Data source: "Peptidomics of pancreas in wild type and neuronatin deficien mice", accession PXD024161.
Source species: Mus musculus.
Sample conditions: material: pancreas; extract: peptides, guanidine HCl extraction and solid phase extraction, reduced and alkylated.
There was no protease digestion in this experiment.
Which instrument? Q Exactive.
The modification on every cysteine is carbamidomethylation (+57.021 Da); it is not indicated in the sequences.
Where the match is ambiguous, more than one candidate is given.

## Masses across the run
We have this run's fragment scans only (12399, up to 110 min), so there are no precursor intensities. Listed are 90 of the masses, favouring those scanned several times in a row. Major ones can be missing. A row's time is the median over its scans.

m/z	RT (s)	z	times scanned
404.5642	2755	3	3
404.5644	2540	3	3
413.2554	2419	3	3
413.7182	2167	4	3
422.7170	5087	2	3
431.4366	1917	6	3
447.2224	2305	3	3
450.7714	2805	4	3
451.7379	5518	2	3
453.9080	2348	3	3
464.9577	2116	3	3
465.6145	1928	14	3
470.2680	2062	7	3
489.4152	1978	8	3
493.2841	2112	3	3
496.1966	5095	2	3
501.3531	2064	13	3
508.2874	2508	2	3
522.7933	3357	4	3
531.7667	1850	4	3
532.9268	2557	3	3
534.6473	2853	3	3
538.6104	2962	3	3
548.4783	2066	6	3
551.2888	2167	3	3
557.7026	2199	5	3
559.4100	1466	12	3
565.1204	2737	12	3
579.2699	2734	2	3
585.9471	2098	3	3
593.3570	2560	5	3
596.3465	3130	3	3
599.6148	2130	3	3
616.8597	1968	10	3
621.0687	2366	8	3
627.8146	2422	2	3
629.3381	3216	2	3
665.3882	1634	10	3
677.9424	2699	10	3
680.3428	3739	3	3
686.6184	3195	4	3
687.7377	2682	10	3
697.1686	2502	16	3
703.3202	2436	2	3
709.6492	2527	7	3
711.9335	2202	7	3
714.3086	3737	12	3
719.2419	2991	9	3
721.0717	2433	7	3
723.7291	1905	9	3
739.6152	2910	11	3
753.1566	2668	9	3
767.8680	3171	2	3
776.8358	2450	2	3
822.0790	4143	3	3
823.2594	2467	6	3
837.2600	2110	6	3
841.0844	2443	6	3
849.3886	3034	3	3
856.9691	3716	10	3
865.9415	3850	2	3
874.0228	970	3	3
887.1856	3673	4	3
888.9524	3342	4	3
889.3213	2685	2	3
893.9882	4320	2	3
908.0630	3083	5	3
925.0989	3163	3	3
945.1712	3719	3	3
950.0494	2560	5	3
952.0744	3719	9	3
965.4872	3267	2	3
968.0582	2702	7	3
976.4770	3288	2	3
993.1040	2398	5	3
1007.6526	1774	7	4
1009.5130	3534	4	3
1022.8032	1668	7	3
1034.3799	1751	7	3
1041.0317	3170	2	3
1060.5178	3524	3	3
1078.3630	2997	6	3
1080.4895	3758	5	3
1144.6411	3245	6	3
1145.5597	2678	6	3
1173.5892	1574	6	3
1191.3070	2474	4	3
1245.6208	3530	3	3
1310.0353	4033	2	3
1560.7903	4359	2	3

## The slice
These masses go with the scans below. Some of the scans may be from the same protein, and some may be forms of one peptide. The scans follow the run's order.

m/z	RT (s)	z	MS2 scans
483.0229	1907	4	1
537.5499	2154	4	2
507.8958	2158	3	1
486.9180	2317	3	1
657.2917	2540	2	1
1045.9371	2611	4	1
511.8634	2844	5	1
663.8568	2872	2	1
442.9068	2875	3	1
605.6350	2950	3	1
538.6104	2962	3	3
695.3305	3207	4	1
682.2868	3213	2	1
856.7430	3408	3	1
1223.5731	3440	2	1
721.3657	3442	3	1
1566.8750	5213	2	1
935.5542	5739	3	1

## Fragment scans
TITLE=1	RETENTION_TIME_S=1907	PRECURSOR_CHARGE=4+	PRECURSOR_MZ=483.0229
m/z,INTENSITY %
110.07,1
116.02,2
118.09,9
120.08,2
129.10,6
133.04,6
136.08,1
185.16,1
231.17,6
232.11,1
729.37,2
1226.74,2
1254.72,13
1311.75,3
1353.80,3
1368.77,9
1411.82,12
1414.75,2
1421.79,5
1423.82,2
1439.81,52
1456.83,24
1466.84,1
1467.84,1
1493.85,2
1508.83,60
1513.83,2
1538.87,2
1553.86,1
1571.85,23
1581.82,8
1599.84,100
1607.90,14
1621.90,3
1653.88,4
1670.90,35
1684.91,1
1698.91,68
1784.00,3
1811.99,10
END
Peak identities: 118.09 -> y1, 231.17 -> y2, 729.37 -> b6, 1254.72 -> b11, 1311.75 -> b12, 1368.77 -> b13, 1439.81 -> b14, 1599.84 -> b15, 1698.91 -> b16, 1811.99 -> b17, 1421.79 -> b14-H2O, 1581.82 -> b15-H2O, 1226.74 -> a11, 1411.82 -> a14, 1571.85 -> a15, 1670.90 -> a16, 1784.00 -> a17, 133.04 -> C(cam) immonium
Peptide: SRRAEEKIKGVGGACVLV - 0.90
Protein: Large ribosomal subunit protein uL15 (Rpl27a, P14115)

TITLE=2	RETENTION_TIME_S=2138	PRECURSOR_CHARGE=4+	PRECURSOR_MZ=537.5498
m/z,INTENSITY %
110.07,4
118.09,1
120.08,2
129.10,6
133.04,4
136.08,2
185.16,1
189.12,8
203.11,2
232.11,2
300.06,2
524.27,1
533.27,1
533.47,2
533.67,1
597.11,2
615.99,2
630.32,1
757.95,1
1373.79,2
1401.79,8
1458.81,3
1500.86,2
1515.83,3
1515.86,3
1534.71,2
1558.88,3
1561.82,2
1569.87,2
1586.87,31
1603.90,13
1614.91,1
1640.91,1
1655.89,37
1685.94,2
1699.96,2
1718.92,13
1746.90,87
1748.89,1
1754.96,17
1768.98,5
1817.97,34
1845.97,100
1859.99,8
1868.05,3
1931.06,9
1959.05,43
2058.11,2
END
Peak identities: 189.12 -> y2, 1401.79 -> b12, 1458.81 -> b13, 1515.83 -> b14, 1586.87 -> b15, 1746.90 -> b16, 1845.97 -> b17, 615.99 -> b17+++, 1959.05 -> b18, 2058.11 -> b19, 1558.88 -> a15, 1817.97 -> a17, 1931.06 -> a18, 120.08 -> F immonium, 133.04 -> C(cam) immonium
Peptide: FSRRAEEKIKGVGGACVLVA - 0.90
Protein: Large ribosomal subunit protein uL15 (Rpl27a, P14115)

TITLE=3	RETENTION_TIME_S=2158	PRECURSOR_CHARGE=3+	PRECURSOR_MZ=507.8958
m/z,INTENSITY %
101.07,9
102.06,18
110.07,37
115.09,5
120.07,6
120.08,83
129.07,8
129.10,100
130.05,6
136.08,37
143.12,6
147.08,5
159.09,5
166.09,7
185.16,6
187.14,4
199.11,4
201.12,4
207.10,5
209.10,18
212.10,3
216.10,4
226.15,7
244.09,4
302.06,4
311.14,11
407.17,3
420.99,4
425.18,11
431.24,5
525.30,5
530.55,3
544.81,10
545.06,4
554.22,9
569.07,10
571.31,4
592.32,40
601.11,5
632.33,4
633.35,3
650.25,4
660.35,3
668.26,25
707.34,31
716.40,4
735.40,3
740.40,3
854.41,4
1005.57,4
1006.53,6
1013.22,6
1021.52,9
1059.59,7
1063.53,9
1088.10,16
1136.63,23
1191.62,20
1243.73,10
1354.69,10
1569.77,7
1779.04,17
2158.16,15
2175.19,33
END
Peak identities: 166.09 -> y1, 592.32 -> y5, 707.34 -> y6, 854.41 -> y7, 209.10 -> b2, 425.18 -> b4, 554.22 -> b5, 668.26 -> b6, 407.17 -> b4-H2O, 650.25 -> b6-H2O, 102.06 -> E immonium, 110.07 -> H immonium, 120.08 -> F immonium
Peptide: HASEENFDGNRVF - 0.99
Protein: Carboxypeptidase B (Cpb1, B2RS76)

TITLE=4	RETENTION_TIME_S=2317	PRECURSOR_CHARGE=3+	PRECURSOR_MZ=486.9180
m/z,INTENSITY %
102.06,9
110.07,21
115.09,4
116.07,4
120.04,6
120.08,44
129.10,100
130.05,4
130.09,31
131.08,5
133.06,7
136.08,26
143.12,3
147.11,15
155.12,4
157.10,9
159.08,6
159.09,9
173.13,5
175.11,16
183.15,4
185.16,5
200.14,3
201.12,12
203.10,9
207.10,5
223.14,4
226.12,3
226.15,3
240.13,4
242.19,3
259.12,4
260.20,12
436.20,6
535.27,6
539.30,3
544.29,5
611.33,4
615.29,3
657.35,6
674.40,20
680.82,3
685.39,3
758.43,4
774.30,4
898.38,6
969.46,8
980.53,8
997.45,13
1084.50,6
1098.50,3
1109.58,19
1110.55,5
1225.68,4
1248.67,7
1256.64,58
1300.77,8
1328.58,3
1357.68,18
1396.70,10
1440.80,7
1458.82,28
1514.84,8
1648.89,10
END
Peak identities: 147.11 -> y1, 260.20 -> y2, 980.53 -> y8, 1109.58 -> y9, 1256.64 -> y10, 1357.68 -> y11, 203.10 -> b2, 129.10 -> y1-H2O, 130.09 -> y1-NH3, 242.19 -> y2-H2O, 175.11 -> a2, 102.06 -> E immonium, 120.08 -> F immonium, 136.08 -> Y immonium
Peptide: TTFEGRNMYVLK - 0.98
Protein: Carboxypeptidase B (Cpb1, B2RS76)

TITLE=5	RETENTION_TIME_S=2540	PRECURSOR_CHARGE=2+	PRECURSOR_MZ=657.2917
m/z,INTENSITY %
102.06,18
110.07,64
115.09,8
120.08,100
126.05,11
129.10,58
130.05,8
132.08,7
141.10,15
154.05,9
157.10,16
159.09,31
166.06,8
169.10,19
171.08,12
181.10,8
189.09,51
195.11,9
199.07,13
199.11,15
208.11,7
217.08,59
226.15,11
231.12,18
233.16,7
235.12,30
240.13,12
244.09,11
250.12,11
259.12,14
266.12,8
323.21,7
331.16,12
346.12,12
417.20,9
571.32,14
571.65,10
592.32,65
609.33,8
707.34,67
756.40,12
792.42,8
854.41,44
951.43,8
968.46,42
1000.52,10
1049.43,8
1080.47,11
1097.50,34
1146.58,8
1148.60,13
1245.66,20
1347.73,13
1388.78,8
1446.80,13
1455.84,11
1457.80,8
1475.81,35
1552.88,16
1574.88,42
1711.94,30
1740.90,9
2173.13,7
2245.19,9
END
Against scan 3, this peptide measures about 208.10 Da lighter. Recurring here: scan 3's y5, y6 and y7. Shifted by that mass: that scan's b4 to 217.08 (b2 here), b5 to 346.12 (b3 here).
Peak identities: 592.32 -> y5, 707.34 -> y6, 854.41 -> y7, 968.46 -> y8, 1097.50 -> y9, 217.08 -> b2, 346.12 -> b3, 1049.43 -> b9, 951.43 -> y8-NH3, 1080.47 -> y9-NH3, 199.07 -> b2-H2O, 189.09 -> a2, 102.06 -> E immonium, 120.08 -> F immonium
Peptide: SEENFDGNRVF - 0.99
Protein: Carboxypeptidase B (Cpb1, B2RS76)

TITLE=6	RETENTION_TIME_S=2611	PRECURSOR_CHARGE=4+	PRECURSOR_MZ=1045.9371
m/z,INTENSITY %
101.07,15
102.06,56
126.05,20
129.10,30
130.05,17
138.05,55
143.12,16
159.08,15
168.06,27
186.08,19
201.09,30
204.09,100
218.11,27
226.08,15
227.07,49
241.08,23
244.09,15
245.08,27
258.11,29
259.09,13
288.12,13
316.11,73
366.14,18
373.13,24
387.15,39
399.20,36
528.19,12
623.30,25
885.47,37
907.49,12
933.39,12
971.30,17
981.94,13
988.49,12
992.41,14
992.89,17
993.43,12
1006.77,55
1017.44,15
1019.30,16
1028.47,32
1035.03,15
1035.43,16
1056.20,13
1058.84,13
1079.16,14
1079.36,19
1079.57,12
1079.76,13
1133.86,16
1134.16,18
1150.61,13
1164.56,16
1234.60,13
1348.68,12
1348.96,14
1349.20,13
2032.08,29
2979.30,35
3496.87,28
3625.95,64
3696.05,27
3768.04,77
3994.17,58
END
Peak identities: -
Peptide: no reliable match

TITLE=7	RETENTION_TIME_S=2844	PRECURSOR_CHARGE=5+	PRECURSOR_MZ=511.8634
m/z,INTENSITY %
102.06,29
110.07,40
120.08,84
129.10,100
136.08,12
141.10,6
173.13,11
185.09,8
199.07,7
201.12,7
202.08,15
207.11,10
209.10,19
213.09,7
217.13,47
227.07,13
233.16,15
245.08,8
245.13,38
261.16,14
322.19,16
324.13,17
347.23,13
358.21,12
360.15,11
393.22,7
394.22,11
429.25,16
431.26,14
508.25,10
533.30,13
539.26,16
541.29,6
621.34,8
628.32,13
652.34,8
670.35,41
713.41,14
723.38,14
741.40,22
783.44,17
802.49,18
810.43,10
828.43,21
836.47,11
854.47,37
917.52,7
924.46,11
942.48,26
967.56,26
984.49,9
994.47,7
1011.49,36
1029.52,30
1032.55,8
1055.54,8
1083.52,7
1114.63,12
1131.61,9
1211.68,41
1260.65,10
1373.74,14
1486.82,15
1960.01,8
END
Peak identities: 347.23 -> y3, 533.30 -> y5, 670.35 -> y6, 783.44 -> y7, 854.47 -> y8, 967.56 -> y9, 1114.63 -> y10, 1211.68 -> y11, 394.22 -> b4, 541.29 -> b5, 628.32 -> b6, 741.40 -> b7, 828.43 -> b8, 942.48 -> b9, 1029.52 -> b10, 652.34 -> y6-H2O, 836.47 -> y8-H2O, 120.08 -> b3-H2O++, 810.43 -> b8-H2O, 1011.49 -> b10-H2O, 1083.52 -> b11-NH3, 713.41 -> a7, 173.13 -> int. SI-CO, 185.09 -> int. DP-CO, 201.12 -> int. SI, 202.08 -> int. SN, 209.10 -> int. AH, 213.09 -> int. DP, 217.13 -> int. PF-CO, 227.07 -> int. ED-H2O, 233.16 -> int. FI-CO, 245.08 -> int. ED, 245.13 -> int. PF, 261.16 -> int. FI, 322.19 -> int. AIH, 358.21 -> int. PFI, 360.15 -> int. DPF, 393.22 -> int. AIHA, 429.25 -> int. PFIA, 102.06 -> E immonium, 110.07 -> H immonium
Peptide: GKAHFSISNSAEDPFIAIHADSKL - 0.98
Protein: Pancreatic alpha-amylase 2a5 (Amy2a5, P00688)

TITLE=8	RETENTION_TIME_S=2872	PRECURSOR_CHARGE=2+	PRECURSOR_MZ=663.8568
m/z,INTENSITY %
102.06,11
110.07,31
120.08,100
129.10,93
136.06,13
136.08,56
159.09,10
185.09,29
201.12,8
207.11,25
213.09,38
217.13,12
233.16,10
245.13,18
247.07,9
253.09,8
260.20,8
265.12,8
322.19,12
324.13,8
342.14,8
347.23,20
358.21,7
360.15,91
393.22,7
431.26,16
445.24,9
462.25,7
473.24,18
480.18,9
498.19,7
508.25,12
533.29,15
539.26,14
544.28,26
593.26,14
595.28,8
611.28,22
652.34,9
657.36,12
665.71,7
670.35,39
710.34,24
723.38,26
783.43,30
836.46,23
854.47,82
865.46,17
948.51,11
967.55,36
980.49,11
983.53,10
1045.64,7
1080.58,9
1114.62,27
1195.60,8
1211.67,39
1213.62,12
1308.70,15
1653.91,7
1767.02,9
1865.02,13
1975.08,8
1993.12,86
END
Against scan 7, the neutral mass is about 1228.58 Da lighter. Recurring here: scan 7's y3, y5, y6, y7, y8, y9, y10 and y11.
Peak identities: 260.20 -> y2, 347.23 -> y3, 462.25 -> y4, 533.29 -> y5, 670.35 -> y6, 783.43 -> y7, 854.47 -> y8, 967.55 -> y9, 1114.62 -> y10, 1211.67 -> y11, 213.09 -> b2, 360.15 -> b3, 473.24 -> b4, 544.28 -> b5, 657.36 -> b6, 865.46 -> b8, 980.49 -> b9, 1195.60 -> b11, 652.34 -> y6-H2O, 836.46 -> y8-H2O, 342.14 -> b3-H2O, 185.09 -> a2, 445.24 -> a4, 217.13 -> int. PF-CO, 245.13 -> int. PF, 322.19 -> int. AIH, 324.13 -> int. HAD, 358.21 -> int. PFI, 393.22 -> int. AIHA, 110.07 -> H immonium, 120.08 -> F immonium
Peptide: DPFIAIHADSKL - 0.99
Protein: Pancreatic alpha-amylase 2a5 (Amy2a5, P00688)

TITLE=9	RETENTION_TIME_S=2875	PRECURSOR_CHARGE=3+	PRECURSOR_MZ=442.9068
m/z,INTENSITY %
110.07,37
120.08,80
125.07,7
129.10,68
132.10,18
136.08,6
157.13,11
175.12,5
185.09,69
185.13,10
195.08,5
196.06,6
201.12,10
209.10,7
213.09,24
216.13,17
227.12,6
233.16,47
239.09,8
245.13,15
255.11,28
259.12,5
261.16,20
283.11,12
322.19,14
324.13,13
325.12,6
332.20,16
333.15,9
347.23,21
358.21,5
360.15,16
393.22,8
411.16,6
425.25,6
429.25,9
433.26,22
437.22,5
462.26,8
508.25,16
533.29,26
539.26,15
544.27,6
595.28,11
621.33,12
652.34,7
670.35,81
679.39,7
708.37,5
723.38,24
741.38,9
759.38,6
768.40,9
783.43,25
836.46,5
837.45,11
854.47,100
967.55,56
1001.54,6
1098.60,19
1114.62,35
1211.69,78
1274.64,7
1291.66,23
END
Same neutral mass as scan 8, in a different charge state and at about the same time. The peaks in common include scan 8's y3, y4, y5, y6, y7, y8, y9 and y10.
Peak identities: 132.10 -> y1, 347.23 -> y3, 462.26 -> y4, 533.29 -> y5, 670.35 -> y6, 783.43 -> y7, 854.47 -> y8, 967.55 -> y9, 1114.62 -> y10, 213.09 -> b2, 360.15 -> b3, 544.27 -> b5, 652.34 -> y6-H2O, 836.46 -> y8-H2O, 837.45 -> y8-NH3, 195.08 -> b2-H2O, 185.09 -> a2, 157.13 -> int. IA-CO, 185.13 -> int. IA, 209.10 -> int. HA, 216.13 -> int. SK, 233.16 -> int. FI-CO, 245.13 -> int. PF, 261.16 -> int. FI, 322.19 -> int. AIH, 324.13 -> int. HAD, 332.20 -> int. FIA, 358.21 -> int. PFI, 393.22 -> int. AIHA, 411.16 -> int. HADS, 429.25 -> int. PFIA, 437.22 -> int. IHAD, 679.39 -> int. PFIAIH, 110.07 -> H immonium, 120.08 -> F immonium
Peptide: DPFIAIHADSKL - 0.99
Protein: Pancreatic alpha-amylase 2a5 (Amy2a5, P00688)

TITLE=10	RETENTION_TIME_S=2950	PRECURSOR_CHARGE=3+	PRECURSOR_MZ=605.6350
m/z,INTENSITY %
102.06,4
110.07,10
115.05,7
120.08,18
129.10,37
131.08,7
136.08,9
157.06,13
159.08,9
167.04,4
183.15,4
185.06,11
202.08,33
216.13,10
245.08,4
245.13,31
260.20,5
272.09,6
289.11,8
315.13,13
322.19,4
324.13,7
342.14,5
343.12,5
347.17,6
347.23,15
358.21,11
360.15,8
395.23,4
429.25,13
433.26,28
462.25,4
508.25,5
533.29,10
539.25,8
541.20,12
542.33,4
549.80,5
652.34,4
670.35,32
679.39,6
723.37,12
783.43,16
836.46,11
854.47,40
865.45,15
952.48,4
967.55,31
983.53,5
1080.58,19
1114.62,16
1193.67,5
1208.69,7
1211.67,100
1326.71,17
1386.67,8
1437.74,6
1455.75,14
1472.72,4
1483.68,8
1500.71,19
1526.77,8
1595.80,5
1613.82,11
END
Relative to scan 8, this peptide measures about 488.18 Da heavier. Recurring here: scan 8's y4, y5, y6, y7, y8, y9, y10 and y11.
Peak identities: 260.20 -> y2, 347.23 -> y3, 462.25 -> y4, 533.29 -> y5, 670.35 -> y6, 783.43 -> y7, 854.47 -> y8, 967.55 -> y9, 1114.62 -> y10, 1211.67 -> y11, 1326.71 -> y12, 1455.75 -> y13, 1526.77 -> y14, 1613.82 -> y15, 202.08 -> b2, 289.11 -> b3, 360.15 -> b4, 652.34 -> y6-H2O, 836.46 -> y8-H2O, 1193.67 -> y11-H2O, 1437.74 -> y13-H2O, 1595.80 -> y15-H2O, 185.06 -> b2-NH3, 272.09 -> b3-NH3, 342.14 -> b4-H2O, 343.12 -> b4-NH3, 131.08 -> int. SA-CO, 159.08 -> int. SA, 216.13 -> int. SK, 245.08 -> int. ED, 245.13 -> int. PF, 322.19 -> int. AIH, 324.13 -> int. HAD, 358.21 -> int. PFI, 429.25 -> int. PFIA, 542.33 -> int. PFIAI, 679.39 -> int. PFIAIH, 102.06 -> E immonium, 110.07 -> H immonium, 120.08 -> F immonium
Peptide: SNSAEDPFIAIHADSKL - 0.99
Protein: Pancreatic alpha-amylase 2a5 (Amy2a5, P00688)

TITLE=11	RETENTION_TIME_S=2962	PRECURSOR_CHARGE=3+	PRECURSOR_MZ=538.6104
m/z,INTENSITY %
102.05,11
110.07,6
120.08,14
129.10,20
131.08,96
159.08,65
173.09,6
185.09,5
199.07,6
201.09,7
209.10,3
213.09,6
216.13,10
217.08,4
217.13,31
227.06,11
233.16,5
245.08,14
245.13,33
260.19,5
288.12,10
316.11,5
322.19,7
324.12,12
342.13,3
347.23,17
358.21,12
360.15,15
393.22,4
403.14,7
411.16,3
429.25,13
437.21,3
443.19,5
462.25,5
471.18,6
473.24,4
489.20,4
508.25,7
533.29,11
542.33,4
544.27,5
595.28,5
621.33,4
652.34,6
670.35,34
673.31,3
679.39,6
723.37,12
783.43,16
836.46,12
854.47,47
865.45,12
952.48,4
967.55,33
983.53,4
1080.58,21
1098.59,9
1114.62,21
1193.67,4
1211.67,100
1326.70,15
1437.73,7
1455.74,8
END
Against scan 10, this peptide measures about 201.07 Da lighter. The peaks in common include that scan's y6, y7, y8, y9, y10, y11, y12 and y13. Shifted by that mass: scan 10's b4 to 159.08 (b2 here).
Peak identities: 260.19 -> y2, 347.23 -> y3, 462.25 -> y4, 533.29 -> y5, 670.35 -> y6, 783.43 -> y7, 854.47 -> y8, 967.55 -> y9, 1114.62 -> y10, 1211.67 -> y11, 1326.70 -> y12, 1455.74 -> y13, 159.08 -> b2, 288.12 -> b3, 403.14 -> b4, 652.34 -> y6-H2O, 836.46 -> y8-H2O, 1193.67 -> y11-H2O, 1437.73 -> y13-H2O, 131.08 -> a2, 173.09 -> int. AE-CO, 185.09 -> int. DP-CO, 201.09 -> int. AE, 209.10 -> int. HA, 213.09 -> int. DP, 216.13 -> int. SK, 217.08 -> int. ED-CO, 217.13 -> int. PF-CO, 227.06 -> int. ED-H2O, 245.08 -> int. ED, 245.13 -> int. PF, 316.11 -> int. AED, 322.19 -> int. AIH, 342.13 -> int. EDP, 358.21 -> int. PFI, 360.15 -> int. DPF, 393.22 -> int. AIHA, 411.16 -> int. HADS, 429.25 -> int. PFIA, 437.21 -> int. IHAD, 473.24 -> int. DPFI, 489.20 -> int. EDPF, 542.33 -> int. PFIAI, 679.39 -> int. PFIAIH, 102.05 -> E immonium, 110.07 -> H immonium, 120.08 -> F immonium
Peptide: SAEDPFIAIHADSKL - 0.99
Protein: Pancreatic alpha-amylase 2a5 (Amy2a5, P00688)

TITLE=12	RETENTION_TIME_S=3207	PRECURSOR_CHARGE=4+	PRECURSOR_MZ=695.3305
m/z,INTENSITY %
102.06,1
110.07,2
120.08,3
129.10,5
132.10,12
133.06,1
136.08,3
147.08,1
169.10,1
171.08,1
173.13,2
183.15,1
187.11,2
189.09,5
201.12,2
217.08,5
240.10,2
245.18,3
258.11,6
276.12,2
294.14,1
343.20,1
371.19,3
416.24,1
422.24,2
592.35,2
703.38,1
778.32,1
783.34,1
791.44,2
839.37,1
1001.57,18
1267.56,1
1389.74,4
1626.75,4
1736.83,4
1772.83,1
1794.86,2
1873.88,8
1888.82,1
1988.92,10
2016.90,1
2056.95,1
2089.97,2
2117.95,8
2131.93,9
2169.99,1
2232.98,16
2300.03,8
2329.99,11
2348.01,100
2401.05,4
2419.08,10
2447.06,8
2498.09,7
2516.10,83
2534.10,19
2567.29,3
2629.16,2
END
Peak identities: 132.10 -> y1, 245.18 -> y2, 217.08 -> b2, 1736.83 -> b15, 1873.88 -> b16, 1988.92 -> b17, 2117.95 -> b18, 2232.98 -> b19, 2348.01 -> b20, 783.34 -> b20+++, 2447.06 -> b21, 2534.10 -> b22, 1267.56 -> b22++, 2329.99 -> b20-H2O, 2516.10 -> b22-H2O, 2629.16 -> b23-H2O, 189.09 -> a2, 2089.97 -> a18, 2419.08 -> a21, 169.10 -> int. VS-H2O, 173.13 -> int. SL-CO, 187.11 -> int. VS, 201.12 -> int. SL, 102.06 -> E immonium, 110.07 -> H immonium, 120.08 -> F immonium
Peptide: SEENFDGNRVFRVSVHDEDDVSLI - 0.90
Protein: Carboxypeptidase B (Cpb1, B2RS76)

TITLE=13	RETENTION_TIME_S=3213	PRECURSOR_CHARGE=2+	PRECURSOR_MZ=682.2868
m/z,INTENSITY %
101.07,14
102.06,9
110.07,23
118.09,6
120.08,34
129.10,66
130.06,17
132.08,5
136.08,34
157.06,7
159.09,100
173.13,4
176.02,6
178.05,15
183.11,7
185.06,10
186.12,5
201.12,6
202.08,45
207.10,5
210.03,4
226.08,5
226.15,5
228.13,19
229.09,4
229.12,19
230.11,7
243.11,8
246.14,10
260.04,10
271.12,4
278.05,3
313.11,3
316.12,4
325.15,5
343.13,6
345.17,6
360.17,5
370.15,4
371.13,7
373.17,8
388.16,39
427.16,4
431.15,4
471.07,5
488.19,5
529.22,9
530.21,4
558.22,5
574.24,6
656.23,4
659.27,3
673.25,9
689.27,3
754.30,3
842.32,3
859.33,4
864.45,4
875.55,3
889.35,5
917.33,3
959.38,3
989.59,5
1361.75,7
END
Peak identities: 118.09 -> y1, 246.14 -> y2, 202.08 -> b2, 388.16 -> b3, 574.24 -> b4, 689.27 -> b5, 228.13 -> y2-H2O, 229.12 -> y2-NH3, 959.38 -> y8-NH3, 185.06 -> b2-NH3, 370.15 -> b3-H2O, 371.13 -> b3-NH3, 316.12 -> int. NNS, 431.15 -> int. DNNS, 488.19 -> int. WWD, 101.07 -> Q immonium, 159.09 -> W immonium
Peptide: SNWWDNNSNQV - 0.99
Protein: Pancreatic alpha-amylase 2a5 (Amy2a5, P00688)

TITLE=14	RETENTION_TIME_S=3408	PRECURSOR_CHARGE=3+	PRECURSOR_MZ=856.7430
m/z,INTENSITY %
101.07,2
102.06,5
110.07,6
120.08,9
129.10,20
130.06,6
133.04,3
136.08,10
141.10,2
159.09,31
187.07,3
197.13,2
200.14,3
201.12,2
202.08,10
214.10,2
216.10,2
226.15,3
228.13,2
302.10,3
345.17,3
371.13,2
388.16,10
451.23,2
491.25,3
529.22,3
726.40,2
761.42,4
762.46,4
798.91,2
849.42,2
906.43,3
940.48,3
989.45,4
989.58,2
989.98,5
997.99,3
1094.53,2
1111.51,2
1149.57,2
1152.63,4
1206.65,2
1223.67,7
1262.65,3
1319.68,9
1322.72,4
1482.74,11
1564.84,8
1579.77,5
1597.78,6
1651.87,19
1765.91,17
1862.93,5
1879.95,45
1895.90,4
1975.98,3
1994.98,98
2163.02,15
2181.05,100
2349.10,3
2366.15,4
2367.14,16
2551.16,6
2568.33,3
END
Against scan 13, the neutral mass is about 1204.65 Da heavier. Shared peaks include that scan's b2 and b3. Moved by the same mass: scan 13's y1 to 1322.72 (y12 here).
Peak identities: 1152.63 -> y10, 1223.67 -> y11, 1322.72 -> y12, 1564.84 -> y14, 1651.87 -> y15, 1765.91 -> y16, 1879.95 -> y17, 940.48 -> y17++, 1994.98 -> y18, 997.99 -> y18++, 2181.05 -> y19, 2367.14 -> y20, 202.08 -> b2, 388.16 -> b3, 1206.65 -> y11-NH3, 1862.93 -> y17-NH3, 2163.02 -> y19-H2O, 2349.10 -> y20-H2O, 371.13 -> b3-NH3, 200.14 -> int. QV-CO, 228.13 -> int. QV, 101.07 -> Q immonium, 120.08 -> F immonium, 159.09 -> W immonium
Peptide: SNWWDNNSNQVAFSRGNRGFIV - 0.90
Protein: Pancreatic alpha-amylase 2a5 (Amy2a5, P00688)

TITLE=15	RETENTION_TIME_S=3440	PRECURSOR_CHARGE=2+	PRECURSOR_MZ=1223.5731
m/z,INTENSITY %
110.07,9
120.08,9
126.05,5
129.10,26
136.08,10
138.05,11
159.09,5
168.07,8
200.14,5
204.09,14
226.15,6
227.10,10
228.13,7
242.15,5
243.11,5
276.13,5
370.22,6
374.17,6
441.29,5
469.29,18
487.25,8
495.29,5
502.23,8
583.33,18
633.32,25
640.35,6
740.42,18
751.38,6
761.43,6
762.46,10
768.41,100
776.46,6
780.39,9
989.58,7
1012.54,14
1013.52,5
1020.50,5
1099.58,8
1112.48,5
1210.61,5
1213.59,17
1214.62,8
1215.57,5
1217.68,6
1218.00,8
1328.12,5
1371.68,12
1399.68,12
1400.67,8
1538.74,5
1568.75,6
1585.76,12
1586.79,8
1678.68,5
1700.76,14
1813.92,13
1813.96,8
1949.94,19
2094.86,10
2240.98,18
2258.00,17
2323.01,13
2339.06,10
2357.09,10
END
Peak identities: 370.22 -> b3, 469.29 -> b4, 583.33 -> b5, 640.35 -> b6, 768.41 -> b7, 1012.54 -> b9, 1099.58 -> b10, 1213.59 -> b11, 1399.68 -> b12, 1585.76 -> b13, 1700.76 -> b14, 2258.00 -> b19, 2357.09 -> b20, 751.38 -> b7-NH3, 1568.75 -> b13-NH3, 2240.98 -> b19-NH3, 2339.06 -> b20-H2O, 441.29 -> a4, 740.42 -> a7, 200.14 -> int. QV-CO, 228.13 -> int. QV, 243.11 -> int. NQ, 120.08 -> F immonium, 159.09 -> W immonium
Peptide: RNVVNGQPFSNWWDNNSNQVA - 0.99
Protein: Pancreatic alpha-amylase 2a5 (Amy2a5, P00688)

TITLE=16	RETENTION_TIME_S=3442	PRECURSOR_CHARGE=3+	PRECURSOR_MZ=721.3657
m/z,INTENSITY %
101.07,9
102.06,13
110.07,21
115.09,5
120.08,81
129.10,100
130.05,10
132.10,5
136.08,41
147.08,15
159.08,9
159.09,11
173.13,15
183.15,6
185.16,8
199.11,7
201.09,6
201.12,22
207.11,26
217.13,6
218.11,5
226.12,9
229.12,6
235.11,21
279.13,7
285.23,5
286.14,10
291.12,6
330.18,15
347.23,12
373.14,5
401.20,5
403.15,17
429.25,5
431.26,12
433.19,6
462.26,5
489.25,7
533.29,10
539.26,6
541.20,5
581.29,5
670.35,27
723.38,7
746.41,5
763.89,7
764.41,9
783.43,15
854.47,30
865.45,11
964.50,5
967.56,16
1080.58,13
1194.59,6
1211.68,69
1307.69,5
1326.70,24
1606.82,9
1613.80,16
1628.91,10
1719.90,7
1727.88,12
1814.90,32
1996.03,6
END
Compared with scan 10, this peptide measures about 347.19 Da heavier. Shared peaks include that scan's y5, y6, y7, y8, y9, y11, y12 and y15.
Peak identities: 132.10 -> y1, 347.23 -> y3, 462.26 -> y4, 533.29 -> y5, 670.35 -> y6, 783.43 -> y7, 854.47 -> y8, 967.56 -> y9, 1211.68 -> y11, 1326.70 -> y12, 763.89 -> y14++, 1613.80 -> y15, 1727.88 -> y16, 1814.90 -> y17, 964.50 -> y18++, 235.11 -> b2, 330.18 -> b3-H2O, 207.11 -> a2, 159.08 -> int. SA, 173.13 -> int. SI-CO, 201.09 -> int. AE, 201.12 -> int. SI, 403.15 -> int. SAED, 429.25 -> int. PFIA, 102.06 -> E immonium, 110.07 -> H immonium, 120.08 -> F immonium
Peptide: FSISNSAEDPFIAIHADSKL - 0.99
Protein: Pancreatic alpha-amylase 2a5 (Amy2a5, P00688)

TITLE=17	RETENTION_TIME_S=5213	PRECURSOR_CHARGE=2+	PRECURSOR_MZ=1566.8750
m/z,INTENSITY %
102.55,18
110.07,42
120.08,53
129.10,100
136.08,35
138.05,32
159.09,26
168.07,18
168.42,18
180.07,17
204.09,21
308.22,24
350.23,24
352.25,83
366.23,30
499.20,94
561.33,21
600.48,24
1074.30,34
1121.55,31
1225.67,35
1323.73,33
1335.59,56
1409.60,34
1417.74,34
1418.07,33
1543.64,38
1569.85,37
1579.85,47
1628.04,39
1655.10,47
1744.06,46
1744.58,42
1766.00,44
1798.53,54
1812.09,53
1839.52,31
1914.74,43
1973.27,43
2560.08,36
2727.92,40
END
Peak identities: -
Peptide: no reliable match

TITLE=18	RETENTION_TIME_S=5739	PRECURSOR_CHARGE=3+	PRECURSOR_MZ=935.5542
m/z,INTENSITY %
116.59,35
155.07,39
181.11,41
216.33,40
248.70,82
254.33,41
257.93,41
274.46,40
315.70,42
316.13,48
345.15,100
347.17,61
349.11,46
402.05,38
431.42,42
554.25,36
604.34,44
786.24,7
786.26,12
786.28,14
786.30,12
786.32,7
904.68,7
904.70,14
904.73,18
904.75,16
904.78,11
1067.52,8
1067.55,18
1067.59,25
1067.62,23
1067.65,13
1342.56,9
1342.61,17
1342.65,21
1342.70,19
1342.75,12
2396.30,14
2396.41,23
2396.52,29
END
Peak identities: -
Peptide: unknown

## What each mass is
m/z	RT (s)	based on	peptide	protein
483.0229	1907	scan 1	SRRAEEKIKGVGGACVLV	Rpl27a
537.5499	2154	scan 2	FSRRAEEKIKGVGGACVLVA	Rpl27a
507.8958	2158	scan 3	HASEENFDGNRVF	Cpb1
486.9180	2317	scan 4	TTFEGRNMYVLK	Cpb1
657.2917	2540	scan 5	SEENFDGNRVF	Cpb1
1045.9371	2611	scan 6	unlabelled	-
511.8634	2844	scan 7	GKAHFSISNSAEDPFIAIHADSKL	Amy2a5
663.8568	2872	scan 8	DPFIAIHADSKL	Amy2a5
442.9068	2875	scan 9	DPFIAIHADSKL	Amy2a5
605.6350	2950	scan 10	SNSAEDPFIAIHADSKL	Amy2a5
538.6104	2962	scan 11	SAEDPFIAIHADSKL	Amy2a5
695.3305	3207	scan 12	SEENFDGNRVFRVSVHDEDDVSLI	Cpb1
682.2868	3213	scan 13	SNWWDNNSNQV	Amy2a5
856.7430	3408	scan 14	SNWWDNNSNQVAFSRGNRGFIV	Amy2a5
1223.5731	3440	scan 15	RNVVNGQPFSNWWDNNSNQVA	Amy2a5
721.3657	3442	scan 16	FSISNSAEDPFIAIHADSKL	Amy2a5
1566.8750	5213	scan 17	unlabelled	-
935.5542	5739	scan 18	unlabelled	-

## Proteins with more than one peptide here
- Scans 1 and 2: 2 peptides of Large ribosomal subunit protein uL15 (Rpl27a, P14115). These scans cover residues 129-148 of its 148 residues.
- Scans 3, 4, 5 and 12: 4 peptides of Carboxypeptidase B (Cpb1, B2RS76). These scans cover residues 14-39 and 145-156 of its 415 residues.
- Scans 7, 8, 9, 10, 11, 13, 14, 15 and 16: 8 peptides of Pancreatic alpha-amylase 2a5 (Amy2a5, P00688). These scans cover residues 410-440 and 485-508 of its 508 residues.